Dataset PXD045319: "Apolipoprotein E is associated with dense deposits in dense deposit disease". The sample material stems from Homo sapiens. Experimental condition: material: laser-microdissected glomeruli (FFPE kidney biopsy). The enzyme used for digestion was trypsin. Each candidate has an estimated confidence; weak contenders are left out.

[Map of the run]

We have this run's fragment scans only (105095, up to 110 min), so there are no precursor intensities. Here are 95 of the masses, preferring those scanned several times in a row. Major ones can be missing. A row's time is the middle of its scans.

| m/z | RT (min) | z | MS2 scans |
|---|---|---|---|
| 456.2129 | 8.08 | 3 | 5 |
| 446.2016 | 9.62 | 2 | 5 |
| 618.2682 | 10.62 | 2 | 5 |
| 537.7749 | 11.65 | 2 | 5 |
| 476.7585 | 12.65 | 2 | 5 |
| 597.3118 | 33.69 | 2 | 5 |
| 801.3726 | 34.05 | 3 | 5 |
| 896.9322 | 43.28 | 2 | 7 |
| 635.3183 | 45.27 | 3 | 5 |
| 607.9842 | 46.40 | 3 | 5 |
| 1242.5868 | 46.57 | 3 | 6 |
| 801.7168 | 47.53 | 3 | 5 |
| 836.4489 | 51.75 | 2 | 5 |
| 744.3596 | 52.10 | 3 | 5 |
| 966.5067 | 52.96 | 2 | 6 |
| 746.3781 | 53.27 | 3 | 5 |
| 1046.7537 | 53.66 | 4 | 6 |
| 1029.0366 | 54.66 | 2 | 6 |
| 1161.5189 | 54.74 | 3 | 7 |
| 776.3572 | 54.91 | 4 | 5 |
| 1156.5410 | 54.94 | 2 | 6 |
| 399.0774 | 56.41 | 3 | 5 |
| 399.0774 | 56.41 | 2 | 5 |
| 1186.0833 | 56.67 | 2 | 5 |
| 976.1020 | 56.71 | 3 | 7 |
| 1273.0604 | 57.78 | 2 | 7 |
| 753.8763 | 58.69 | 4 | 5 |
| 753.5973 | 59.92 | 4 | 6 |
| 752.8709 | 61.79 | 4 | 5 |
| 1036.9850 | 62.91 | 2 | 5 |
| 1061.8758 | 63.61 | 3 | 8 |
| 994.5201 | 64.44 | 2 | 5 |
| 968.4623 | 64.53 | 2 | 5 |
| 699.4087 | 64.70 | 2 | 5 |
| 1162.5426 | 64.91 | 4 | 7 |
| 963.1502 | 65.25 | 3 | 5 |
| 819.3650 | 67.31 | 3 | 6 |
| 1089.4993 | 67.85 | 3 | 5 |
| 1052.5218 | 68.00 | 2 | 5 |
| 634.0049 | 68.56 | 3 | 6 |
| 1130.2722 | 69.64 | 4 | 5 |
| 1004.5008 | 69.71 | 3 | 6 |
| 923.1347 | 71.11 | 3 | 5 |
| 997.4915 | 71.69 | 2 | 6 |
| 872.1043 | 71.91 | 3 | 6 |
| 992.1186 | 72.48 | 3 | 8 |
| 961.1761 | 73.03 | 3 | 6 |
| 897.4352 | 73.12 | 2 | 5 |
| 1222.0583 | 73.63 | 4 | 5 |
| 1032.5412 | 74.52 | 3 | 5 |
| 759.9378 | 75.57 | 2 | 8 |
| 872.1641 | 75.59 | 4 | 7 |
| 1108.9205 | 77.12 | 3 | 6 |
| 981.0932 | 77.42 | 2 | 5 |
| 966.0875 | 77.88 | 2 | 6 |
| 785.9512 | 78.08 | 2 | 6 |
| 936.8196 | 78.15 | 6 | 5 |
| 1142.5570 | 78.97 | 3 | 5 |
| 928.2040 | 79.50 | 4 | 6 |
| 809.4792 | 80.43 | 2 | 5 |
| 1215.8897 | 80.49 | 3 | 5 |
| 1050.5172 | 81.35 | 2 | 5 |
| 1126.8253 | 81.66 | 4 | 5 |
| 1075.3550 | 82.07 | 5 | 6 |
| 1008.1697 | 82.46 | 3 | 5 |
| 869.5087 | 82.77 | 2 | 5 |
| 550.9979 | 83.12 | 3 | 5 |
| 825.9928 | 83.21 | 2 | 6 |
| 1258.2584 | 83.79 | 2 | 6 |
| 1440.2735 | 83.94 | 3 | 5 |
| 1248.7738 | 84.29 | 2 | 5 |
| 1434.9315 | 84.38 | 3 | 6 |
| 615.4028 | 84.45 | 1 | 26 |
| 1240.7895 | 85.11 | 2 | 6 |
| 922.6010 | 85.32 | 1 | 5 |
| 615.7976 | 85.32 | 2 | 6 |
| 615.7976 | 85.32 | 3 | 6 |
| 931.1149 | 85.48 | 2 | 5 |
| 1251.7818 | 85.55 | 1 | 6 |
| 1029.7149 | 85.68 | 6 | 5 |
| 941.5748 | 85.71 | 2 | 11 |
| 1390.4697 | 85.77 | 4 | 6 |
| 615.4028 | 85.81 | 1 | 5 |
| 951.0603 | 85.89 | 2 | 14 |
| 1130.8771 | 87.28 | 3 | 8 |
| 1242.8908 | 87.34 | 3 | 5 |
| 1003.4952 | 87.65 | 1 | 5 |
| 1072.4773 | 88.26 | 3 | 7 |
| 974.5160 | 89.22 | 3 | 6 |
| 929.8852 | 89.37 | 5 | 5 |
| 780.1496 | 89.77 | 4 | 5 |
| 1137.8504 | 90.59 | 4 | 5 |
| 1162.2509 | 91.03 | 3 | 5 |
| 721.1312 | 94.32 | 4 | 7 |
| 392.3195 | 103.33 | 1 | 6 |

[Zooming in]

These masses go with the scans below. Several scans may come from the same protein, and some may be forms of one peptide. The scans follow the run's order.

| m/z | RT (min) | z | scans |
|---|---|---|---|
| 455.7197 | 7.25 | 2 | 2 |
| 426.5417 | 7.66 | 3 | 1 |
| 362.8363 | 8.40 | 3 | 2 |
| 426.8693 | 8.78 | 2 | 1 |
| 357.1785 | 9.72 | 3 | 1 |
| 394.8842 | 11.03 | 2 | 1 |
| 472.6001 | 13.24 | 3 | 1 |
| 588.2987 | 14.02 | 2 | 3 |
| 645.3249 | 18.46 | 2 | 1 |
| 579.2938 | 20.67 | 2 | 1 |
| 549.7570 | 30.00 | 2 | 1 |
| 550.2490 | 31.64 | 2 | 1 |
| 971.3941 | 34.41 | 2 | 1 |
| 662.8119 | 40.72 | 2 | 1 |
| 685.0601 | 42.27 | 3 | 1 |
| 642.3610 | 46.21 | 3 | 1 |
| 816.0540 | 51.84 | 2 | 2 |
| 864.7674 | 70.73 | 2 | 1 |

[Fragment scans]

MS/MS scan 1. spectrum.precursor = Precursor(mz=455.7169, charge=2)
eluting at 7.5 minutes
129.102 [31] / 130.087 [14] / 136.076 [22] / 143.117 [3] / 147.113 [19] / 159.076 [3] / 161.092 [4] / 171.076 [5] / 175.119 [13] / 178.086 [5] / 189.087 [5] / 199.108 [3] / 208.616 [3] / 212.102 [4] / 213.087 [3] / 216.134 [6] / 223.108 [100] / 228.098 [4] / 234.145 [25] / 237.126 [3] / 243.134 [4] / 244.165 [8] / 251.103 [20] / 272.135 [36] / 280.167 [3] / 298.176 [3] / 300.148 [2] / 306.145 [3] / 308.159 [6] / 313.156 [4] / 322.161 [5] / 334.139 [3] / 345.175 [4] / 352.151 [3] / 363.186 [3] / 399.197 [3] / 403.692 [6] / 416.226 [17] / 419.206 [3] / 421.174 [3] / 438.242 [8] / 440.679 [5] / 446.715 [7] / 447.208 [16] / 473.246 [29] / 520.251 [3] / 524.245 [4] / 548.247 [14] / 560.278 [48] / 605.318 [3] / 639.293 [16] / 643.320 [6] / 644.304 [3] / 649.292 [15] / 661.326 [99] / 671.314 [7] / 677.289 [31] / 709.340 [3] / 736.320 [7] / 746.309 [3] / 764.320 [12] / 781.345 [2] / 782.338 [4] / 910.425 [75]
First choice: RDFEESK
How sure: confident, 99%
Next best: none in contention
Fragment ions:
mz,ion
147.113,y1
234.145,y2
363.186,y3
639.293,y5
272.135,b2
419.206,b3
548.247,b4
677.289,b5
764.320,b6
129.102,y1-H2O
130.087,y1-NH3
216.134,y2-H2O
345.175,y3-H2O
736.320,y6-H2O
746.309,b6-H2O
520.251,a4
649.292,a5
446.715,parent-H2O^2
447.208,parent-NH3^2
910.425,parent

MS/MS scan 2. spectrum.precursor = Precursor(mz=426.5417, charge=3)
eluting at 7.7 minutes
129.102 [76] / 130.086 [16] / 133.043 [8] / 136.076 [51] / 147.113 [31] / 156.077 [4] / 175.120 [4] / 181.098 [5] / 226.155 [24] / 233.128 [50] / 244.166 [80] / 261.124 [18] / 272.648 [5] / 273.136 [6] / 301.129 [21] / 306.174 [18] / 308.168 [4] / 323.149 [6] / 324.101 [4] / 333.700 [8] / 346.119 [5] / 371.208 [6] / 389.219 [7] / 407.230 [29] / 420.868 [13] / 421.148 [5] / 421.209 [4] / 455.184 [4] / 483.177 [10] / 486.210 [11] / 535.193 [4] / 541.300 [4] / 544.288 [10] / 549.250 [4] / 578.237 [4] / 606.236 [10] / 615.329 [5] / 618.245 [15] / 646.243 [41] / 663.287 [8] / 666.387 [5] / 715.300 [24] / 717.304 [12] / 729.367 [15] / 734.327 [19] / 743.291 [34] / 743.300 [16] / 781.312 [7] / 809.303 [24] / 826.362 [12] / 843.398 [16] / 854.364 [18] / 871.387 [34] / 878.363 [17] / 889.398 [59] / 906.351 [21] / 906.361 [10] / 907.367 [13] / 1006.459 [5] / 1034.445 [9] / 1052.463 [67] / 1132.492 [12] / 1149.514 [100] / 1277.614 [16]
First choice: KPYC[Carbamidomethyl]NAHYPK
How sure: confident, 99%
Next best: none in contention
Fragment ions:
mz,ion
147.113,y1
244.166,y2
407.230,y3
544.288,y4
272.648,y4^2
615.329,y5
308.168,y5^2
729.367,y6
889.398,y7
1052.463,y8
1149.514,y9
226.155,b2
389.219,b3
549.250,b4
663.287,b5
734.327,b6
871.387,b7
1034.445,b8
129.102,y1-H2O
130.086,y1-NH3
1132.492,y9-NH3
371.208,b3-H2O
717.304,b6-NH3
854.364,b7-NH3
843.398,a7
1006.459,a8
420.868,parent-NH3^3
1277.614,parent
233.128,int PY-CO
261.124,int PY
273.136,int HY-CO
301.129,int HY
323.149,int NAH
324.101,int YC[Carbamidomethyl]
346.119,int C[Carbamidomethyl]NA
483.177,int C[Carbamidomethyl]NAH
486.210,int NAHY
535.193,int PYC[Carbamidomethyl]N
606.236,int PYC[Carbamidomethyl]NA
743.291,int PYC[Carbamidomethyl]NAH
133.043,Imm-C(cam)
136.076,Imm-Y

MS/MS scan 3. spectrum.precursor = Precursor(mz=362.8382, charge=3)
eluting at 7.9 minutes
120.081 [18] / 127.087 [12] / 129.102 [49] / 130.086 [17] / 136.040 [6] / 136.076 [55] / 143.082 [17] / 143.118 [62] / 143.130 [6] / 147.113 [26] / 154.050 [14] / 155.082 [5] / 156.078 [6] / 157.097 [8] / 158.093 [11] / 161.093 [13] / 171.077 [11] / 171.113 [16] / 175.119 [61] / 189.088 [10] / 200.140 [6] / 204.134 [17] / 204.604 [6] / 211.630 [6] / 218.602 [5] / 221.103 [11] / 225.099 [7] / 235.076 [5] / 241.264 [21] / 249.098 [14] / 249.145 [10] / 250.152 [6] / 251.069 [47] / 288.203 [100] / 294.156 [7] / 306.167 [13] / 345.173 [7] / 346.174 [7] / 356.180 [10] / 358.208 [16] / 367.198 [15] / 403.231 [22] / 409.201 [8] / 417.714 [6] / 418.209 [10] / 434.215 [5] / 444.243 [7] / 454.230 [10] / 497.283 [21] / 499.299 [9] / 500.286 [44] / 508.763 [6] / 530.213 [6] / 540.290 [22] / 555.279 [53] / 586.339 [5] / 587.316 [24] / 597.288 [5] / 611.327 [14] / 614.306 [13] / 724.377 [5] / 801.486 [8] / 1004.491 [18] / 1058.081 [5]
First choice: SM[Oxidation]QHSPN[Deamidated]LR
How sure: confident, 99%
Next best: none in contention
Fragment ions:
mz,ion
175.119,y1
288.203,y2
403.231,y3
500.286,y4
587.316,y5
294.156,y5^2
724.377,y6
235.076,b2
158.093,y1-NH3
417.714,y7-H2O^2
418.209,y7-NH3^2
171.077,b2-CH4SO

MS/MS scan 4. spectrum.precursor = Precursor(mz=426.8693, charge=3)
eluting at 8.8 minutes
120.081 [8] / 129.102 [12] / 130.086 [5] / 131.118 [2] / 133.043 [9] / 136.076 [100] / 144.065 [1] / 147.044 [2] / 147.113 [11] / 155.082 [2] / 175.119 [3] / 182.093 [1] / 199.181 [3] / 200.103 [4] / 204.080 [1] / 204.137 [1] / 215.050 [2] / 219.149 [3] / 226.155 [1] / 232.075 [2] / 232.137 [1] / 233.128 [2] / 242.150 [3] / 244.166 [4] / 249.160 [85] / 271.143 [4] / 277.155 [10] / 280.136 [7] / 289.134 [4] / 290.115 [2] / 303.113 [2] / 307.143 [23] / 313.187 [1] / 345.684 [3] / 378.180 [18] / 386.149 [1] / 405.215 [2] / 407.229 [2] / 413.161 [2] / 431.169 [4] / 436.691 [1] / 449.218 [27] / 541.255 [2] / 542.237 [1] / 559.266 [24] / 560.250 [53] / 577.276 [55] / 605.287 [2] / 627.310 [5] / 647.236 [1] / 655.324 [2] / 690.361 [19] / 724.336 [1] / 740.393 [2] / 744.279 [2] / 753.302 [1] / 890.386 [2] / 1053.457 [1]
First choice: KPYC[Carbamidomethyl]N[Deamidated]AHYPK
How sure: possible, 40%
Next best: none in contention
Fragment ions:
mz,ion
147.113,y1
244.166,y2
407.229,y3
890.386,y7
1053.457,y8
226.155,b2
436.691,b7^2
129.102,y1-H2O
130.086,y1-NH3
744.279,int PYC[Carbamidomethyl]N[Deamidated]AH
133.043,Imm-C(cam)
136.076,Imm-Y

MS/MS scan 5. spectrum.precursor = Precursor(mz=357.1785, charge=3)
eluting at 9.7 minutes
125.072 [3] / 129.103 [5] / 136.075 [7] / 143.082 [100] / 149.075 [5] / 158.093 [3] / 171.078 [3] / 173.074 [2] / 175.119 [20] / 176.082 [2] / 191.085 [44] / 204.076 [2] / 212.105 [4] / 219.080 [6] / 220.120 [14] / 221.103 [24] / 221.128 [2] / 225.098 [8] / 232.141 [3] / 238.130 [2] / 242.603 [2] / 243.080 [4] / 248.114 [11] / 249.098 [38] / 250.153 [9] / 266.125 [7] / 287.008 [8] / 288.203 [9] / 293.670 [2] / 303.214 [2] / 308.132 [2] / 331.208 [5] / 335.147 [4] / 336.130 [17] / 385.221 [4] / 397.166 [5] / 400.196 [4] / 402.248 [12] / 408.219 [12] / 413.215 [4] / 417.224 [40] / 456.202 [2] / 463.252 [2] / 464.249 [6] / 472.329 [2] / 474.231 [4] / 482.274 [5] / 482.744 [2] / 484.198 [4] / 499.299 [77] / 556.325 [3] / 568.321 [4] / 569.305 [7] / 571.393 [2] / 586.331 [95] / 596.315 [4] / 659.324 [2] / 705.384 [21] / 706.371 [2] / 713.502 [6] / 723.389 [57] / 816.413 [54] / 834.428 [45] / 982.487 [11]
First choice: SMQHSPNLR
How sure: confident, 99%
Next best: none in contention
Fragment ions:
mz,ion
175.119,y1
288.203,y2
402.248,y3
499.299,y4
250.153,y4^2
586.331,y5
293.670,y5^2
723.389,y6
982.487,y8
219.080,b2
484.198,b4
242.603,b4^2
158.093,y1-NH3
385.221,y3-NH3
482.274,y4-NH3
568.321,y5-H2O
569.305,y5-NH3
705.384,y6-H2O
834.428,y7-NH3
417.224,y7-H2O^2
482.744,y8-H2O^2
191.085,a2
456.202,a4
212.105,int PN
225.098,int HS
238.130,int QH-CO
266.125,int QH
397.166,int MQH

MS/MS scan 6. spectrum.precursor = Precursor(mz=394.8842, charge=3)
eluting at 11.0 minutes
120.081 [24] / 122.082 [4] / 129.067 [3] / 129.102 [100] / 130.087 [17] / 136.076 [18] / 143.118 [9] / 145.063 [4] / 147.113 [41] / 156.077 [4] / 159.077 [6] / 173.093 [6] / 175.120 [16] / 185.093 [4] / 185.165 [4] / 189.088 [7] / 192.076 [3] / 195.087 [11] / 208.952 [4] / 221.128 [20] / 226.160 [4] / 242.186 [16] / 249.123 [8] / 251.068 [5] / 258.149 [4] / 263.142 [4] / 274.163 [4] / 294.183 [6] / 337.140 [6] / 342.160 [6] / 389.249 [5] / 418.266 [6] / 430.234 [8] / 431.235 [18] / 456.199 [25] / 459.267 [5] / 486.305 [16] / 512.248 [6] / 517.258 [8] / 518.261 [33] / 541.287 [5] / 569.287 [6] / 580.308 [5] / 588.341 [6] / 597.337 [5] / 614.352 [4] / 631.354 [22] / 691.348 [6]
First choice: GHFNIQPNKK
How sure: confident, 99%
Next best: none in contention
Fragment ions:
mz,ion
147.113,y1
389.249,y3
486.305,y4
614.352,y5
195.087,b2
342.160,b3
456.199,b4
569.287,b5
129.102,y1-H2O
130.087,y1-NH3
597.337,y5-NH3
541.287,a5
120.081,Imm-F

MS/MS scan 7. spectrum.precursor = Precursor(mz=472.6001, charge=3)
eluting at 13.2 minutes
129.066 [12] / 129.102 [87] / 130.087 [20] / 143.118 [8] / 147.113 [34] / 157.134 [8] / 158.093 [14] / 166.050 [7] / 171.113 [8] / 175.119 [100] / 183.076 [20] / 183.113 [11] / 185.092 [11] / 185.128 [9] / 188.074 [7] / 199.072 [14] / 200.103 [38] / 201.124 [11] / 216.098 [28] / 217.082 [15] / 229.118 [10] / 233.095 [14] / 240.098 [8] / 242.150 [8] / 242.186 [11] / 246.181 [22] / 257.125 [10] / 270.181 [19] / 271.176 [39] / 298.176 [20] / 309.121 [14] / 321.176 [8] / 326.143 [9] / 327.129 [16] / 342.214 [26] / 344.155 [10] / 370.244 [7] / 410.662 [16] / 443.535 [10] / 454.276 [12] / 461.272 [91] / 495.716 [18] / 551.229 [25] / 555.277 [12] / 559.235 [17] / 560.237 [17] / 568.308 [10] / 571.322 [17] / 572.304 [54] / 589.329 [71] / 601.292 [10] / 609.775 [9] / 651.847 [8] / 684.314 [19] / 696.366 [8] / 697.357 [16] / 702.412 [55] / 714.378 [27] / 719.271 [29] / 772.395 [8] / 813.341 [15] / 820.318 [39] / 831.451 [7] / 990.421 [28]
First choice: LKQQSELQSQVK
How sure: confident, 99%
Next best: none in contention
Fragment ions:
mz,ion
147.113,y1
246.181,y2
461.272,y4
589.329,y5
702.412,y6
831.451,y7
651.847,y11^2
242.186,b2
370.244,b3
714.378,b6
129.102,y1-H2O
130.087,y1-NH3
571.322,y5-H2O
572.304,y5-NH3
568.308,b5-NH3
696.366,b6-H2O
697.357,b6-NH3
326.143,int QQS-H2O
344.155,int QQS

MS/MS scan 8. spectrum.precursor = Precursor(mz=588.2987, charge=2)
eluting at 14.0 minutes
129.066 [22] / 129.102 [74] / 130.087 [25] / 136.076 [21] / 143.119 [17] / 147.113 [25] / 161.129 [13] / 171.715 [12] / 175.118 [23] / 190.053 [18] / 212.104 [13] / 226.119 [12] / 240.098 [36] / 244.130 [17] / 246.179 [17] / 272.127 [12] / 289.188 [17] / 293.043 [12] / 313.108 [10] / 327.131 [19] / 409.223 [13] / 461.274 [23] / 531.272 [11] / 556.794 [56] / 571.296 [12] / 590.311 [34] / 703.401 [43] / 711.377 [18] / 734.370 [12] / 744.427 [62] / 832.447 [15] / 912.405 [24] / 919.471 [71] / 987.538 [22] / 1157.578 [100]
Relative to scan 7, the neutral mass is about 240.20 Da lighter. Recurring here: that scan's y1, y2 and y4.
First choice: QQSELQ[Deamidated]SQVK
How sure: probable, 95%
Next best: none in contention
Fragment ions:
mz,ion
147.113,y1
246.179,y2
461.274,y4
590.311,y5
703.401,y6
832.447,y7
919.471,y8
129.102,y1-H2O
130.087,y1-NH3
240.098,b2-NH3
327.131,b3-NH3
912.405,b8-H2O

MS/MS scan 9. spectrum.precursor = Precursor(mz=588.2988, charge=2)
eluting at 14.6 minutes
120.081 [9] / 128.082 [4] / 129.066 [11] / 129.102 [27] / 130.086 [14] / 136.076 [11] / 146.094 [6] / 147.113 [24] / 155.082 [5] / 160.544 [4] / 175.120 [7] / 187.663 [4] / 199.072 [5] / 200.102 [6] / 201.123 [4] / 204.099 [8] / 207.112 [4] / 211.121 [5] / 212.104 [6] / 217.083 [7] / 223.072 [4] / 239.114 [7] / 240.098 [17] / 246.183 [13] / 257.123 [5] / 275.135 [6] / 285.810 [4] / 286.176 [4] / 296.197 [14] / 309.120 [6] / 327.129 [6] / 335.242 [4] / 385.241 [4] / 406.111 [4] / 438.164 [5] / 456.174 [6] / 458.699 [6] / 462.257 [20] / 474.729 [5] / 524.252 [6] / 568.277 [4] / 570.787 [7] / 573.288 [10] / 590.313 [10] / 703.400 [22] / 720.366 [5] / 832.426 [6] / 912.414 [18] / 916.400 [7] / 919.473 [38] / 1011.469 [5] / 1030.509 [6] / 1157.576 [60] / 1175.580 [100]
The same precursor as scan 8. A modification may sit on another residue here, which would move the fragments between the two sites. The peaks in common include scan 8's y1, y2, y5, y6 and y8.
First choice: QQSELQSQ[Deamidated]VK
How sure: confident, 98%
Next best: none in contention
Fragment ions:
mz,ion
147.113,y1
246.183,y2
462.257,y4
590.313,y5
703.400,y6
919.473,y8
257.123,b2
129.102,y1-H2O
130.086,y1-NH3
573.288,y5-NH3
1030.509,y9-NH3
239.114,b2-H2O
240.098,b2-NH3
327.129,b3-NH3
456.174,b4-NH3
568.277,b5-H2O
912.414,b8-H2O
1011.469,b9-H2O

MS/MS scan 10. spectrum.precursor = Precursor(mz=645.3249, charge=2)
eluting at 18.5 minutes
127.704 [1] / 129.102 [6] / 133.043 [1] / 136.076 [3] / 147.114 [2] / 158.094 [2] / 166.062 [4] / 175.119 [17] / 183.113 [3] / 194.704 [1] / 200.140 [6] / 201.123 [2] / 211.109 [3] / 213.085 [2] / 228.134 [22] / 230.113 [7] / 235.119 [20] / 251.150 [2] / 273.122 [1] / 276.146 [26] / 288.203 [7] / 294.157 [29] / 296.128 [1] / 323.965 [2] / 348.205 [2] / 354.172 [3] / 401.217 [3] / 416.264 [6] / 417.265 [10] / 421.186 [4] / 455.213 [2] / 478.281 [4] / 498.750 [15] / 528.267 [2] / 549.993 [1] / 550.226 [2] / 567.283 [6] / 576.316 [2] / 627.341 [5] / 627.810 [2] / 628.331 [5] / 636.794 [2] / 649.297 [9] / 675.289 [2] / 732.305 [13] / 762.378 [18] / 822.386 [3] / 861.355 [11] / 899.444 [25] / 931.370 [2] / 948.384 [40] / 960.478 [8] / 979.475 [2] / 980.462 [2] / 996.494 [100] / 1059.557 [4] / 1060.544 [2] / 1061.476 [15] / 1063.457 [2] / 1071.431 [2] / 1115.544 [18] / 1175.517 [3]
First choice: GVHPHIVEMDR
How sure: confident, 99%
Next best: none in contention
Fragment ions:
mz,ion
175.119,y1
421.186,y3
550.226,y4
649.297,y5
762.378,y6
899.444,y7
996.494,y8
498.750,y8^2
567.283,y9^2
294.157,b3
528.267,b5
158.094,y1-NH3
273.122,y2-NH3
979.475,y8-NH3
276.146,b3-H2O
129.102,a2
235.119,int HP
251.150,int HI
348.205,int PHI
576.316,int PHIVE
Likely interfering peptide: INISEGNC[Carbamidomethyl]PER, charge 2, m/z 644.80; its peaks: b2 228.134, y3 401.217, y5 675.289, y6 732.305, y7 861.355, y8 948.384, y10 1175.517

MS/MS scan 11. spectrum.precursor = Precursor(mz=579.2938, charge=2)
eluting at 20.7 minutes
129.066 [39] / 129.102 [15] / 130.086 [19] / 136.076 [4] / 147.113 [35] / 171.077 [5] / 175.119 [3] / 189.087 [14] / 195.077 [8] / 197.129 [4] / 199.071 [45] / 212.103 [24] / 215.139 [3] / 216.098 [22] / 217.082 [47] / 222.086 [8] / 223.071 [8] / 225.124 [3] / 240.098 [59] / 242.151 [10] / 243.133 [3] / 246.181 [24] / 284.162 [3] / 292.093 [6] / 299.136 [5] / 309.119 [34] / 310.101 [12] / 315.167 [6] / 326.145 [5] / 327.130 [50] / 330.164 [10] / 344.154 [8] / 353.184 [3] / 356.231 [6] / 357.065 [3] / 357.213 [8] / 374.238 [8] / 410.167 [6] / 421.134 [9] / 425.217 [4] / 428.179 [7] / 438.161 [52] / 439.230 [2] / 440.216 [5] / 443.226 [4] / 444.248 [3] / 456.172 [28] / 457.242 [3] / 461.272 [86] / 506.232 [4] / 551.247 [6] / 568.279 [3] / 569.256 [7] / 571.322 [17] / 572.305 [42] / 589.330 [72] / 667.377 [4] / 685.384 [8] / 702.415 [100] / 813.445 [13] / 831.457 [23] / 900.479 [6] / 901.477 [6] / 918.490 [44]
Relative to scan 8, this peptide measures about 18.01 Da lighter. The peaks in common include that scan's y1, y2 and y4.
First choice: [Gln->pyro-Glu]-QQSELQSQVK
How sure: confident, 99%
Next best: none in contention
Fragment ions:
mz,ion
147.113,y1
246.181,y2
374.238,y3
461.272,y4
589.330,y5
702.415,y6
831.457,y7
918.490,y8
240.098,b2
327.130,b3
456.172,b4
569.256,b5
129.102,y1-H2O
130.086,y1-NH3
356.231,y3-H2O
357.213,y3-NH3
444.248,y4-NH3
571.322,y5-H2O
572.305,y5-NH3
685.384,y6-NH3
813.445,y7-H2O
900.479,y8-H2O
222.086,b2-H2O
223.071,b2-NH3
309.119,b3-H2O
310.101,b3-NH3
438.161,b4-H2O
551.247,b5-H2O
212.103,a2
299.136,a3
428.179,a4
189.087,int SE-CO
199.071,int SE-H2O
215.139,int EL-CO
216.098,int QS
217.082,int SE
225.124,int EL-H2O
242.151,int LQ
243.133,int EL
315.167,int SQV
326.145,int QSQ-H2O
330.164,int SEL
344.154,int QSQ
443.226,int QSQV
457.242,int LQSQ
901.477,y8-H2O M+1

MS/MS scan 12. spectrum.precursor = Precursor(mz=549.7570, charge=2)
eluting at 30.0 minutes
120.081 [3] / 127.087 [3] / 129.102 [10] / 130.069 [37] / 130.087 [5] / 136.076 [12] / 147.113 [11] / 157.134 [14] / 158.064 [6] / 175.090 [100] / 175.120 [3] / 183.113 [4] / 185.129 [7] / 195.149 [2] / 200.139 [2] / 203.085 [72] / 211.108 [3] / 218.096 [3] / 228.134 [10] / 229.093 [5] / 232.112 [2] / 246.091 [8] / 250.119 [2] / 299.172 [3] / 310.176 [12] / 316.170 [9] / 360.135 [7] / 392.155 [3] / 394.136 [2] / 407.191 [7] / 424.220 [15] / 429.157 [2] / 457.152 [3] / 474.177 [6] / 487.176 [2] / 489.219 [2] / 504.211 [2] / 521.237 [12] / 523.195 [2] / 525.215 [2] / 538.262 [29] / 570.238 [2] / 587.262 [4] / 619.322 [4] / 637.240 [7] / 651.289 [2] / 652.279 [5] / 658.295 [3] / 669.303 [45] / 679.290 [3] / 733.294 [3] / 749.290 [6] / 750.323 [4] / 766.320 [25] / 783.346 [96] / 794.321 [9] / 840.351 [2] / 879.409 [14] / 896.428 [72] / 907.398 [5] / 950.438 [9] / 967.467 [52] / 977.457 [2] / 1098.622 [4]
First choice: MALNMNNYK
How sure: confident, 99%
Next best: none in contention
Fragment ions:
mz,ion
147.113,y1
310.176,y2
424.220,y3
538.262,y4
669.303,y5
783.346,y6
896.428,y7
967.467,y8
203.085,b2
316.170,b3
129.102,y1-H2O
130.087,y1-NH3
407.191,y3-NH3
521.237,y4-NH3
652.279,y5-NH3
766.320,y6-NH3
879.409,y7-NH3
950.438,y8-NH3
175.090,a2
157.134,int AL-CO
185.129,int AL
200.139,int LN-CO
218.096,int NM-CO
228.134,int LN
229.093,int NN
246.091,int NM
299.172,int ALN
360.135,int NMN
392.155,int NNY
474.177,int NMNN
523.195,int MNNY
136.076,Imm-Y

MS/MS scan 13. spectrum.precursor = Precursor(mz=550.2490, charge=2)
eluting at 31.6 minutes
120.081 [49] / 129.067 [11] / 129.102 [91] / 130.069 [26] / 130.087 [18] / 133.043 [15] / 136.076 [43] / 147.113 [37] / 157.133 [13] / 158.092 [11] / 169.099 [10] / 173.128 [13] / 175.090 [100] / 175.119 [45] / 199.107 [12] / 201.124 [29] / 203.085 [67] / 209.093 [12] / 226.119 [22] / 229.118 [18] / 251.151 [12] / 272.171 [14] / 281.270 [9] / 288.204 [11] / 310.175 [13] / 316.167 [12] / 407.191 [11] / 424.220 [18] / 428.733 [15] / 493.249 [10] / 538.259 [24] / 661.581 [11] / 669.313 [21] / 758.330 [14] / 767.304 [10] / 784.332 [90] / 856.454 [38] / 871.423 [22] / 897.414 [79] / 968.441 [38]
Against scan 12, the neutral mass is about 0.98 Da heavier. Shared peaks include that scan's b2, b3, y1, y2, y3, y4 and y5. Shifted by that mass: that scan's y6 to 784.332, y7 to 897.414, y8 to 968.441.
First choice: MALN[Deamidated]MNNYK
How sure: probable, 95%
Next best: none in contention
Fragment ions:
mz,ion
147.113,y1
310.175,y2
424.220,y3
538.259,y4
669.313,y5
784.332,y6
897.414,y7
968.441,y8
203.085,b2
316.167,b3
129.102,y1-H2O
130.087,y1-NH3
407.191,y3-NH3
767.304,y6-NH3
175.090,a2
201.124,int LN[Deamidated]-CO
229.118,int LN[Deamidated]
136.076,Imm-Y

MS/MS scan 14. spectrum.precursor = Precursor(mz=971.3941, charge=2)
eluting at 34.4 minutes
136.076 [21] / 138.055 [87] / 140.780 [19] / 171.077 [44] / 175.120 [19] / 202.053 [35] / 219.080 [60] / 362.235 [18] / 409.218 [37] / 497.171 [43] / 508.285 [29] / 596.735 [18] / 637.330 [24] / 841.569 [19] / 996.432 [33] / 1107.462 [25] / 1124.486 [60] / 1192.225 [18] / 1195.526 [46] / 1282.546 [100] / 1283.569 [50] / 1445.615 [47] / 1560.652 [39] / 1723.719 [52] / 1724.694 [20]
First choice: AM[Oxidation]YDYSAQDEDEVSFR
How sure: confident, 99%
Next best: none in contention
Fragment ions:
mz,ion
175.120,y1
409.218,y3
508.285,y4
637.330,y5
996.432,y8
1124.486,y9
1195.526,y10
1282.546,y11
1445.615,y12
1560.652,y13
1723.719,y14
219.080,b2
497.171,b4
1107.462,y9-NH3
136.076,Imm-Y

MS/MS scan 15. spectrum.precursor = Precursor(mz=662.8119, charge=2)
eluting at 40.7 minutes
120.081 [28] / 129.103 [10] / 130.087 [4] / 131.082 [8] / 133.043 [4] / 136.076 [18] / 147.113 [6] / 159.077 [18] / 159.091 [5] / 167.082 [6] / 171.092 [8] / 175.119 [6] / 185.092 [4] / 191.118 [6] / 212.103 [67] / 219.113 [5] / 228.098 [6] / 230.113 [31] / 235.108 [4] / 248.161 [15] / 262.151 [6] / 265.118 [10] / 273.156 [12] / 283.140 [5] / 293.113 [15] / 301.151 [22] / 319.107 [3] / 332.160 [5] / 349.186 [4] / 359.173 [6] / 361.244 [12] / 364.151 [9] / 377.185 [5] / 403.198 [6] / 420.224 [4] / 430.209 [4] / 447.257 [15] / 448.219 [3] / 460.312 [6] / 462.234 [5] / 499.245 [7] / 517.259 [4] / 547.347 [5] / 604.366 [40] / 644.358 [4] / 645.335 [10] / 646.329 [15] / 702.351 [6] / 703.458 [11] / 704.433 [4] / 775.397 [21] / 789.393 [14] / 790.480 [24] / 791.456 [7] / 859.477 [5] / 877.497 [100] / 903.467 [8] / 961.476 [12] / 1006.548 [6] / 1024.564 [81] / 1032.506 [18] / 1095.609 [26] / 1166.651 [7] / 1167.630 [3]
First choice: YEAWLAEAESR
How sure: probable, 90%
Next best: none in contention
Fragment ions:
mz,ion
175.119,y1
262.151,y2
462.234,y4
775.397,y7
961.476,y8
1032.506,y9
293.113,b2
364.151,b3
265.118,a2
136.076,Imm-Y
159.091,Imm-W
Likely interfering peptide: ASAAFSSVGSVITK, charge 2, m/z 662.86; its peaks: y1 147.113, b2 159.077, b3 230.113, y2 248.161, b4 301.151, y3 361.244, b5 448.219, y4 460.312, y5 547.347, y6 604.366, y9 877.497, y10 1024.564, y11 1095.609

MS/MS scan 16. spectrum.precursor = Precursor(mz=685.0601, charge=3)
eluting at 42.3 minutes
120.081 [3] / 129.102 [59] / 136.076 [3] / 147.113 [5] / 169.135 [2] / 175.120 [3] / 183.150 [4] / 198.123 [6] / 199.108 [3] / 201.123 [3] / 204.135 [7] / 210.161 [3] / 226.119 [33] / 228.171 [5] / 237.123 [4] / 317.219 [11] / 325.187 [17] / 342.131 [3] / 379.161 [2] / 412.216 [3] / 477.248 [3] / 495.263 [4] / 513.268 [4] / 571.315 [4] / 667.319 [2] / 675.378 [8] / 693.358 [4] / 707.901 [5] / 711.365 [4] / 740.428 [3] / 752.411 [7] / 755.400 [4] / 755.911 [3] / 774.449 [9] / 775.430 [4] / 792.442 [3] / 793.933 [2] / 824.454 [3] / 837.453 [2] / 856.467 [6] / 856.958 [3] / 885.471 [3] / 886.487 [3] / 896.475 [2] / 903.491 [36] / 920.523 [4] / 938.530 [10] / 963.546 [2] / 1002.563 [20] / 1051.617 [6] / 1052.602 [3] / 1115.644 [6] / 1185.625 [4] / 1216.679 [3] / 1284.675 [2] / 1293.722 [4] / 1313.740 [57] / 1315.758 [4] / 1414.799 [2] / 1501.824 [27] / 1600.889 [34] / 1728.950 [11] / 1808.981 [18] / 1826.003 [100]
First choice: KVPQVSTPTLVEVSRS[Formyl]LGK
How sure: possible, 60%
Next best: KVPQVSTPTLVEVS[Formyl]RSLGK [unlikely, 25%]
Localization is not certain.
Fragment ions (best match):
mz,ion
147.113,y1
204.135,y2
317.219,y3
675.378,y6
774.449,y7
903.491,y8
1002.563,y9
1115.644,y10
1313.740,y12
1414.799,y13
707.901,y13^2
1501.824,y14
1600.889,y15
1728.950,y16
1826.003,y17
228.171,b2
740.428,b7
938.530,b9
1051.617,b10
129.102,y1-H2O
571.315,y5-NH3
792.442,y15-NH3^2
856.467,y16-NH3^2
1808.981,y17-NH3
210.161,b2-H2O
920.523,b9-H2O
198.123,int PQ-CO
199.108,int TP
226.119,int PQ
325.187,int VPQ
412.216,int PQVS
513.268,int PQVST

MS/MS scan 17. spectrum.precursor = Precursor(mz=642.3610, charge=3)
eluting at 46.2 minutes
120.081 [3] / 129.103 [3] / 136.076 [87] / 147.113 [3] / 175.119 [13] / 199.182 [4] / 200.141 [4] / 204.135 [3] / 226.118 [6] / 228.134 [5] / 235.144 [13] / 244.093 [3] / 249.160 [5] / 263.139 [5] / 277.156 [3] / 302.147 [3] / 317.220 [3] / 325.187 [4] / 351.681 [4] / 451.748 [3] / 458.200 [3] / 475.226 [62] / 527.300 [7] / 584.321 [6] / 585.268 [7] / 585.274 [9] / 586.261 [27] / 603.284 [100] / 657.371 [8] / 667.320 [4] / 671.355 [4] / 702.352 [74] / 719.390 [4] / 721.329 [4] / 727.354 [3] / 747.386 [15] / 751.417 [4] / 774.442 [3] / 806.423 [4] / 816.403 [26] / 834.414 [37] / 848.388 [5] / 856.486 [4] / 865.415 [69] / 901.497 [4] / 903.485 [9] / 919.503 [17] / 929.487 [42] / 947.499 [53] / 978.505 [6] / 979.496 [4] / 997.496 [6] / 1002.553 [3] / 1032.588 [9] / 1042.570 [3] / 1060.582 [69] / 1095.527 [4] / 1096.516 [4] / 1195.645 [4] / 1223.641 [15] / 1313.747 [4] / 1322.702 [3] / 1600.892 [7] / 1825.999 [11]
First choice: VPQVSTPTLVEVS[Formyl]RSLGK
How sure: unlikely, 20%
Next best: VPQVSTPTLVEVSRS[Formyl]LGK [unlikely, 20%]
Localization is not certain.
Fragment ions (best match):
mz,ion
147.113,y1
204.135,y2
317.220,y3
774.442,y7
903.485,y8
1002.553,y9
1313.747,y12
657.371,y12^2
751.417,y14^2
1600.892,y15
1825.999,y17
325.187,b3
129.103,y1-H2O

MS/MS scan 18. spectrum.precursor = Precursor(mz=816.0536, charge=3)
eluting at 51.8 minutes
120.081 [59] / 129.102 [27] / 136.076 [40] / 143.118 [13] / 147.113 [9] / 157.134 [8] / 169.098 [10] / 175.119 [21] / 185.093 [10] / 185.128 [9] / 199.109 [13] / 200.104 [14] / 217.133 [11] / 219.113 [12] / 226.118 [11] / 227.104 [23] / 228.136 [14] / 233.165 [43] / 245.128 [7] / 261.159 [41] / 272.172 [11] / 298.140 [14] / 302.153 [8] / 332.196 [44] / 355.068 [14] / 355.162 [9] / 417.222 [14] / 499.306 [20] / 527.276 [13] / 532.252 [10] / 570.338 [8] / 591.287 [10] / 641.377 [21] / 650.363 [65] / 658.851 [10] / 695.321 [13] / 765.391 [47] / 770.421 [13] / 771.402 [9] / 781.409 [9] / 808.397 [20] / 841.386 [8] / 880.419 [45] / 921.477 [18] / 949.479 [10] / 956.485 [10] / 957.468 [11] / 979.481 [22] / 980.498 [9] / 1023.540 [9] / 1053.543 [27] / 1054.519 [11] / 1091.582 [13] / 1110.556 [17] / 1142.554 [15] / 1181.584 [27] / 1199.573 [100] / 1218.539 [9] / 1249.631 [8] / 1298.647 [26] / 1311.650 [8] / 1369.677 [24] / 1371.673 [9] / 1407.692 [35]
First choice: DSPSSTAFPFPEAGPGEEAAGAPVR as its M+2 isotope
How sure: probable, 90%
Next best: none in contention
Fragment ions:
mz,ion
175.119,y1
499.306,y5
570.338,y6
641.377,y7
770.421,y8
956.485,y10
1053.543,y11
527.276,y11^2
1110.556,y12
1181.584,y13
1407.692,y15
200.104,int AAG
226.118,int AGP
298.140,int PEA
355.162,int PEAG
120.081,Imm-F

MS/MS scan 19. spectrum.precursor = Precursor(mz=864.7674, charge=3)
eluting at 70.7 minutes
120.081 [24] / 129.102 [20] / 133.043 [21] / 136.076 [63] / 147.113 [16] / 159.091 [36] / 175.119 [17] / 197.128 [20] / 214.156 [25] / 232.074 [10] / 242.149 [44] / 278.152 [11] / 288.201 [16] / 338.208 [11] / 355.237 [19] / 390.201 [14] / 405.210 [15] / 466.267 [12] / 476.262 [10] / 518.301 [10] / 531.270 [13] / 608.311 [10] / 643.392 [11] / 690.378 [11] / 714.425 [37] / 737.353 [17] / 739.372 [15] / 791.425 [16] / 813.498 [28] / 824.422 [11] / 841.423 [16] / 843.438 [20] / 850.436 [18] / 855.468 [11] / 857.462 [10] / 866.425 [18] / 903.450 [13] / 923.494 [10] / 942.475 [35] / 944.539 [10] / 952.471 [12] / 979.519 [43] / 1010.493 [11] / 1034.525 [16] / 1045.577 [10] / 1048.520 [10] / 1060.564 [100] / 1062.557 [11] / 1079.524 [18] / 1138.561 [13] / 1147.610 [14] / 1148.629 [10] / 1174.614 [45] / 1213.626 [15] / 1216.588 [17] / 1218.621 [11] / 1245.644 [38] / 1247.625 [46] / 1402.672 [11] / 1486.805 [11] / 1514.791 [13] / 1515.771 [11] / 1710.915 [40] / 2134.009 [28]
First choice: GAIYLAEEAC[Carbamidomethyl]PGISDTMVAQLVQR
How sure: probable, 90%
Next best: none in contention
Fragment ions:
mz,ion
175.119,y1
643.392,y5
714.425,y6
813.498,y7
944.539,y8
1045.577,y9
1247.625,y11
1514.791,y14
242.149,b3
405.210,b4
518.301,b5
214.156,a3
133.043,Imm-C(cam)
136.076,Imm-Y

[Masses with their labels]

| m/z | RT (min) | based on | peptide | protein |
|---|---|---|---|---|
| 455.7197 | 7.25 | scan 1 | RDFEESK | NEBL |
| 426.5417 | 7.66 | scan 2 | KPYC[Carbamidomethyl]NAHYPK | NEBL (or a close relative) |
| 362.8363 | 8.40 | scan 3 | SM[Oxidation]QHSPN[Deamidated]LR | NEBL (or a close relative) |
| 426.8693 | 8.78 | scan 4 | KPYC[Carbamidomethyl]N[Deamidated]AHYPK (only a guess) | NEBL (or a close relative), if the peptide is right |
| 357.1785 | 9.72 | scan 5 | SMQHSPNLR | NEBL (or a close relative) |
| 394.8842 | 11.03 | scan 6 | GHFNIQPNKK | CYB5R1 |
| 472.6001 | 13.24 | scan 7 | LKQQSELQSQVK | NEBL |
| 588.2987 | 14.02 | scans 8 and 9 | QQSELQSQ[Deamidated]VK | NEBL |
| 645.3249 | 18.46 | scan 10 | GVHPHIVEMDR | NEBL (or a close relative) |
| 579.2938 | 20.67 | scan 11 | [Gln->pyro-Glu]-QQSELQSQVK | NEBL |
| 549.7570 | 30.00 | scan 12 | MALNMNNYK | NEBL |
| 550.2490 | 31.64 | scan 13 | MALN[Deamidated]MNNYK | NEBL |
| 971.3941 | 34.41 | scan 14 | AM[Oxidation]YDYSAQDEDEVSFR | NEBL (or a close relative) |
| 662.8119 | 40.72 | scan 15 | YEAWLAEAESR | TRIP10 |
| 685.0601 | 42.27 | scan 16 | KVPQVSTPTLVEVSRS[Formyl]LGK (site uncertain) | ALB of Bos taurus, a contaminant |
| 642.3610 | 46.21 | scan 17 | VPQVSTPTLVEVS[Formyl]RSLGK (only a guess) | ALB of Bos taurus, a contaminant, if the peptide is right |
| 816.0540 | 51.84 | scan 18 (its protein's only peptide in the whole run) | DSPSSTAFPFPEAGPGEEAAGAPVR as its M+2 isotope | FMN2 (rests on one peptide) |
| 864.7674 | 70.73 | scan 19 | GAIYLAEEAC[Carbamidomethyl]PGISDTMVAQLVQR | STK24 |

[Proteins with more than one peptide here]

- Scans 1, 2, 3, 5, 7, 8, 9, 10, 11, 12, 13 and 14: 8 peptides of Isoform 2 of Nebulette (NEBL, O76041-2). These scans cover residues 37-45, 50-59, 74-85, 88-94, 160-170, 205-213 and 217-232 of its 270 residues. 4 of the peptides could also come from a close relative. Scan 4 may belong here too.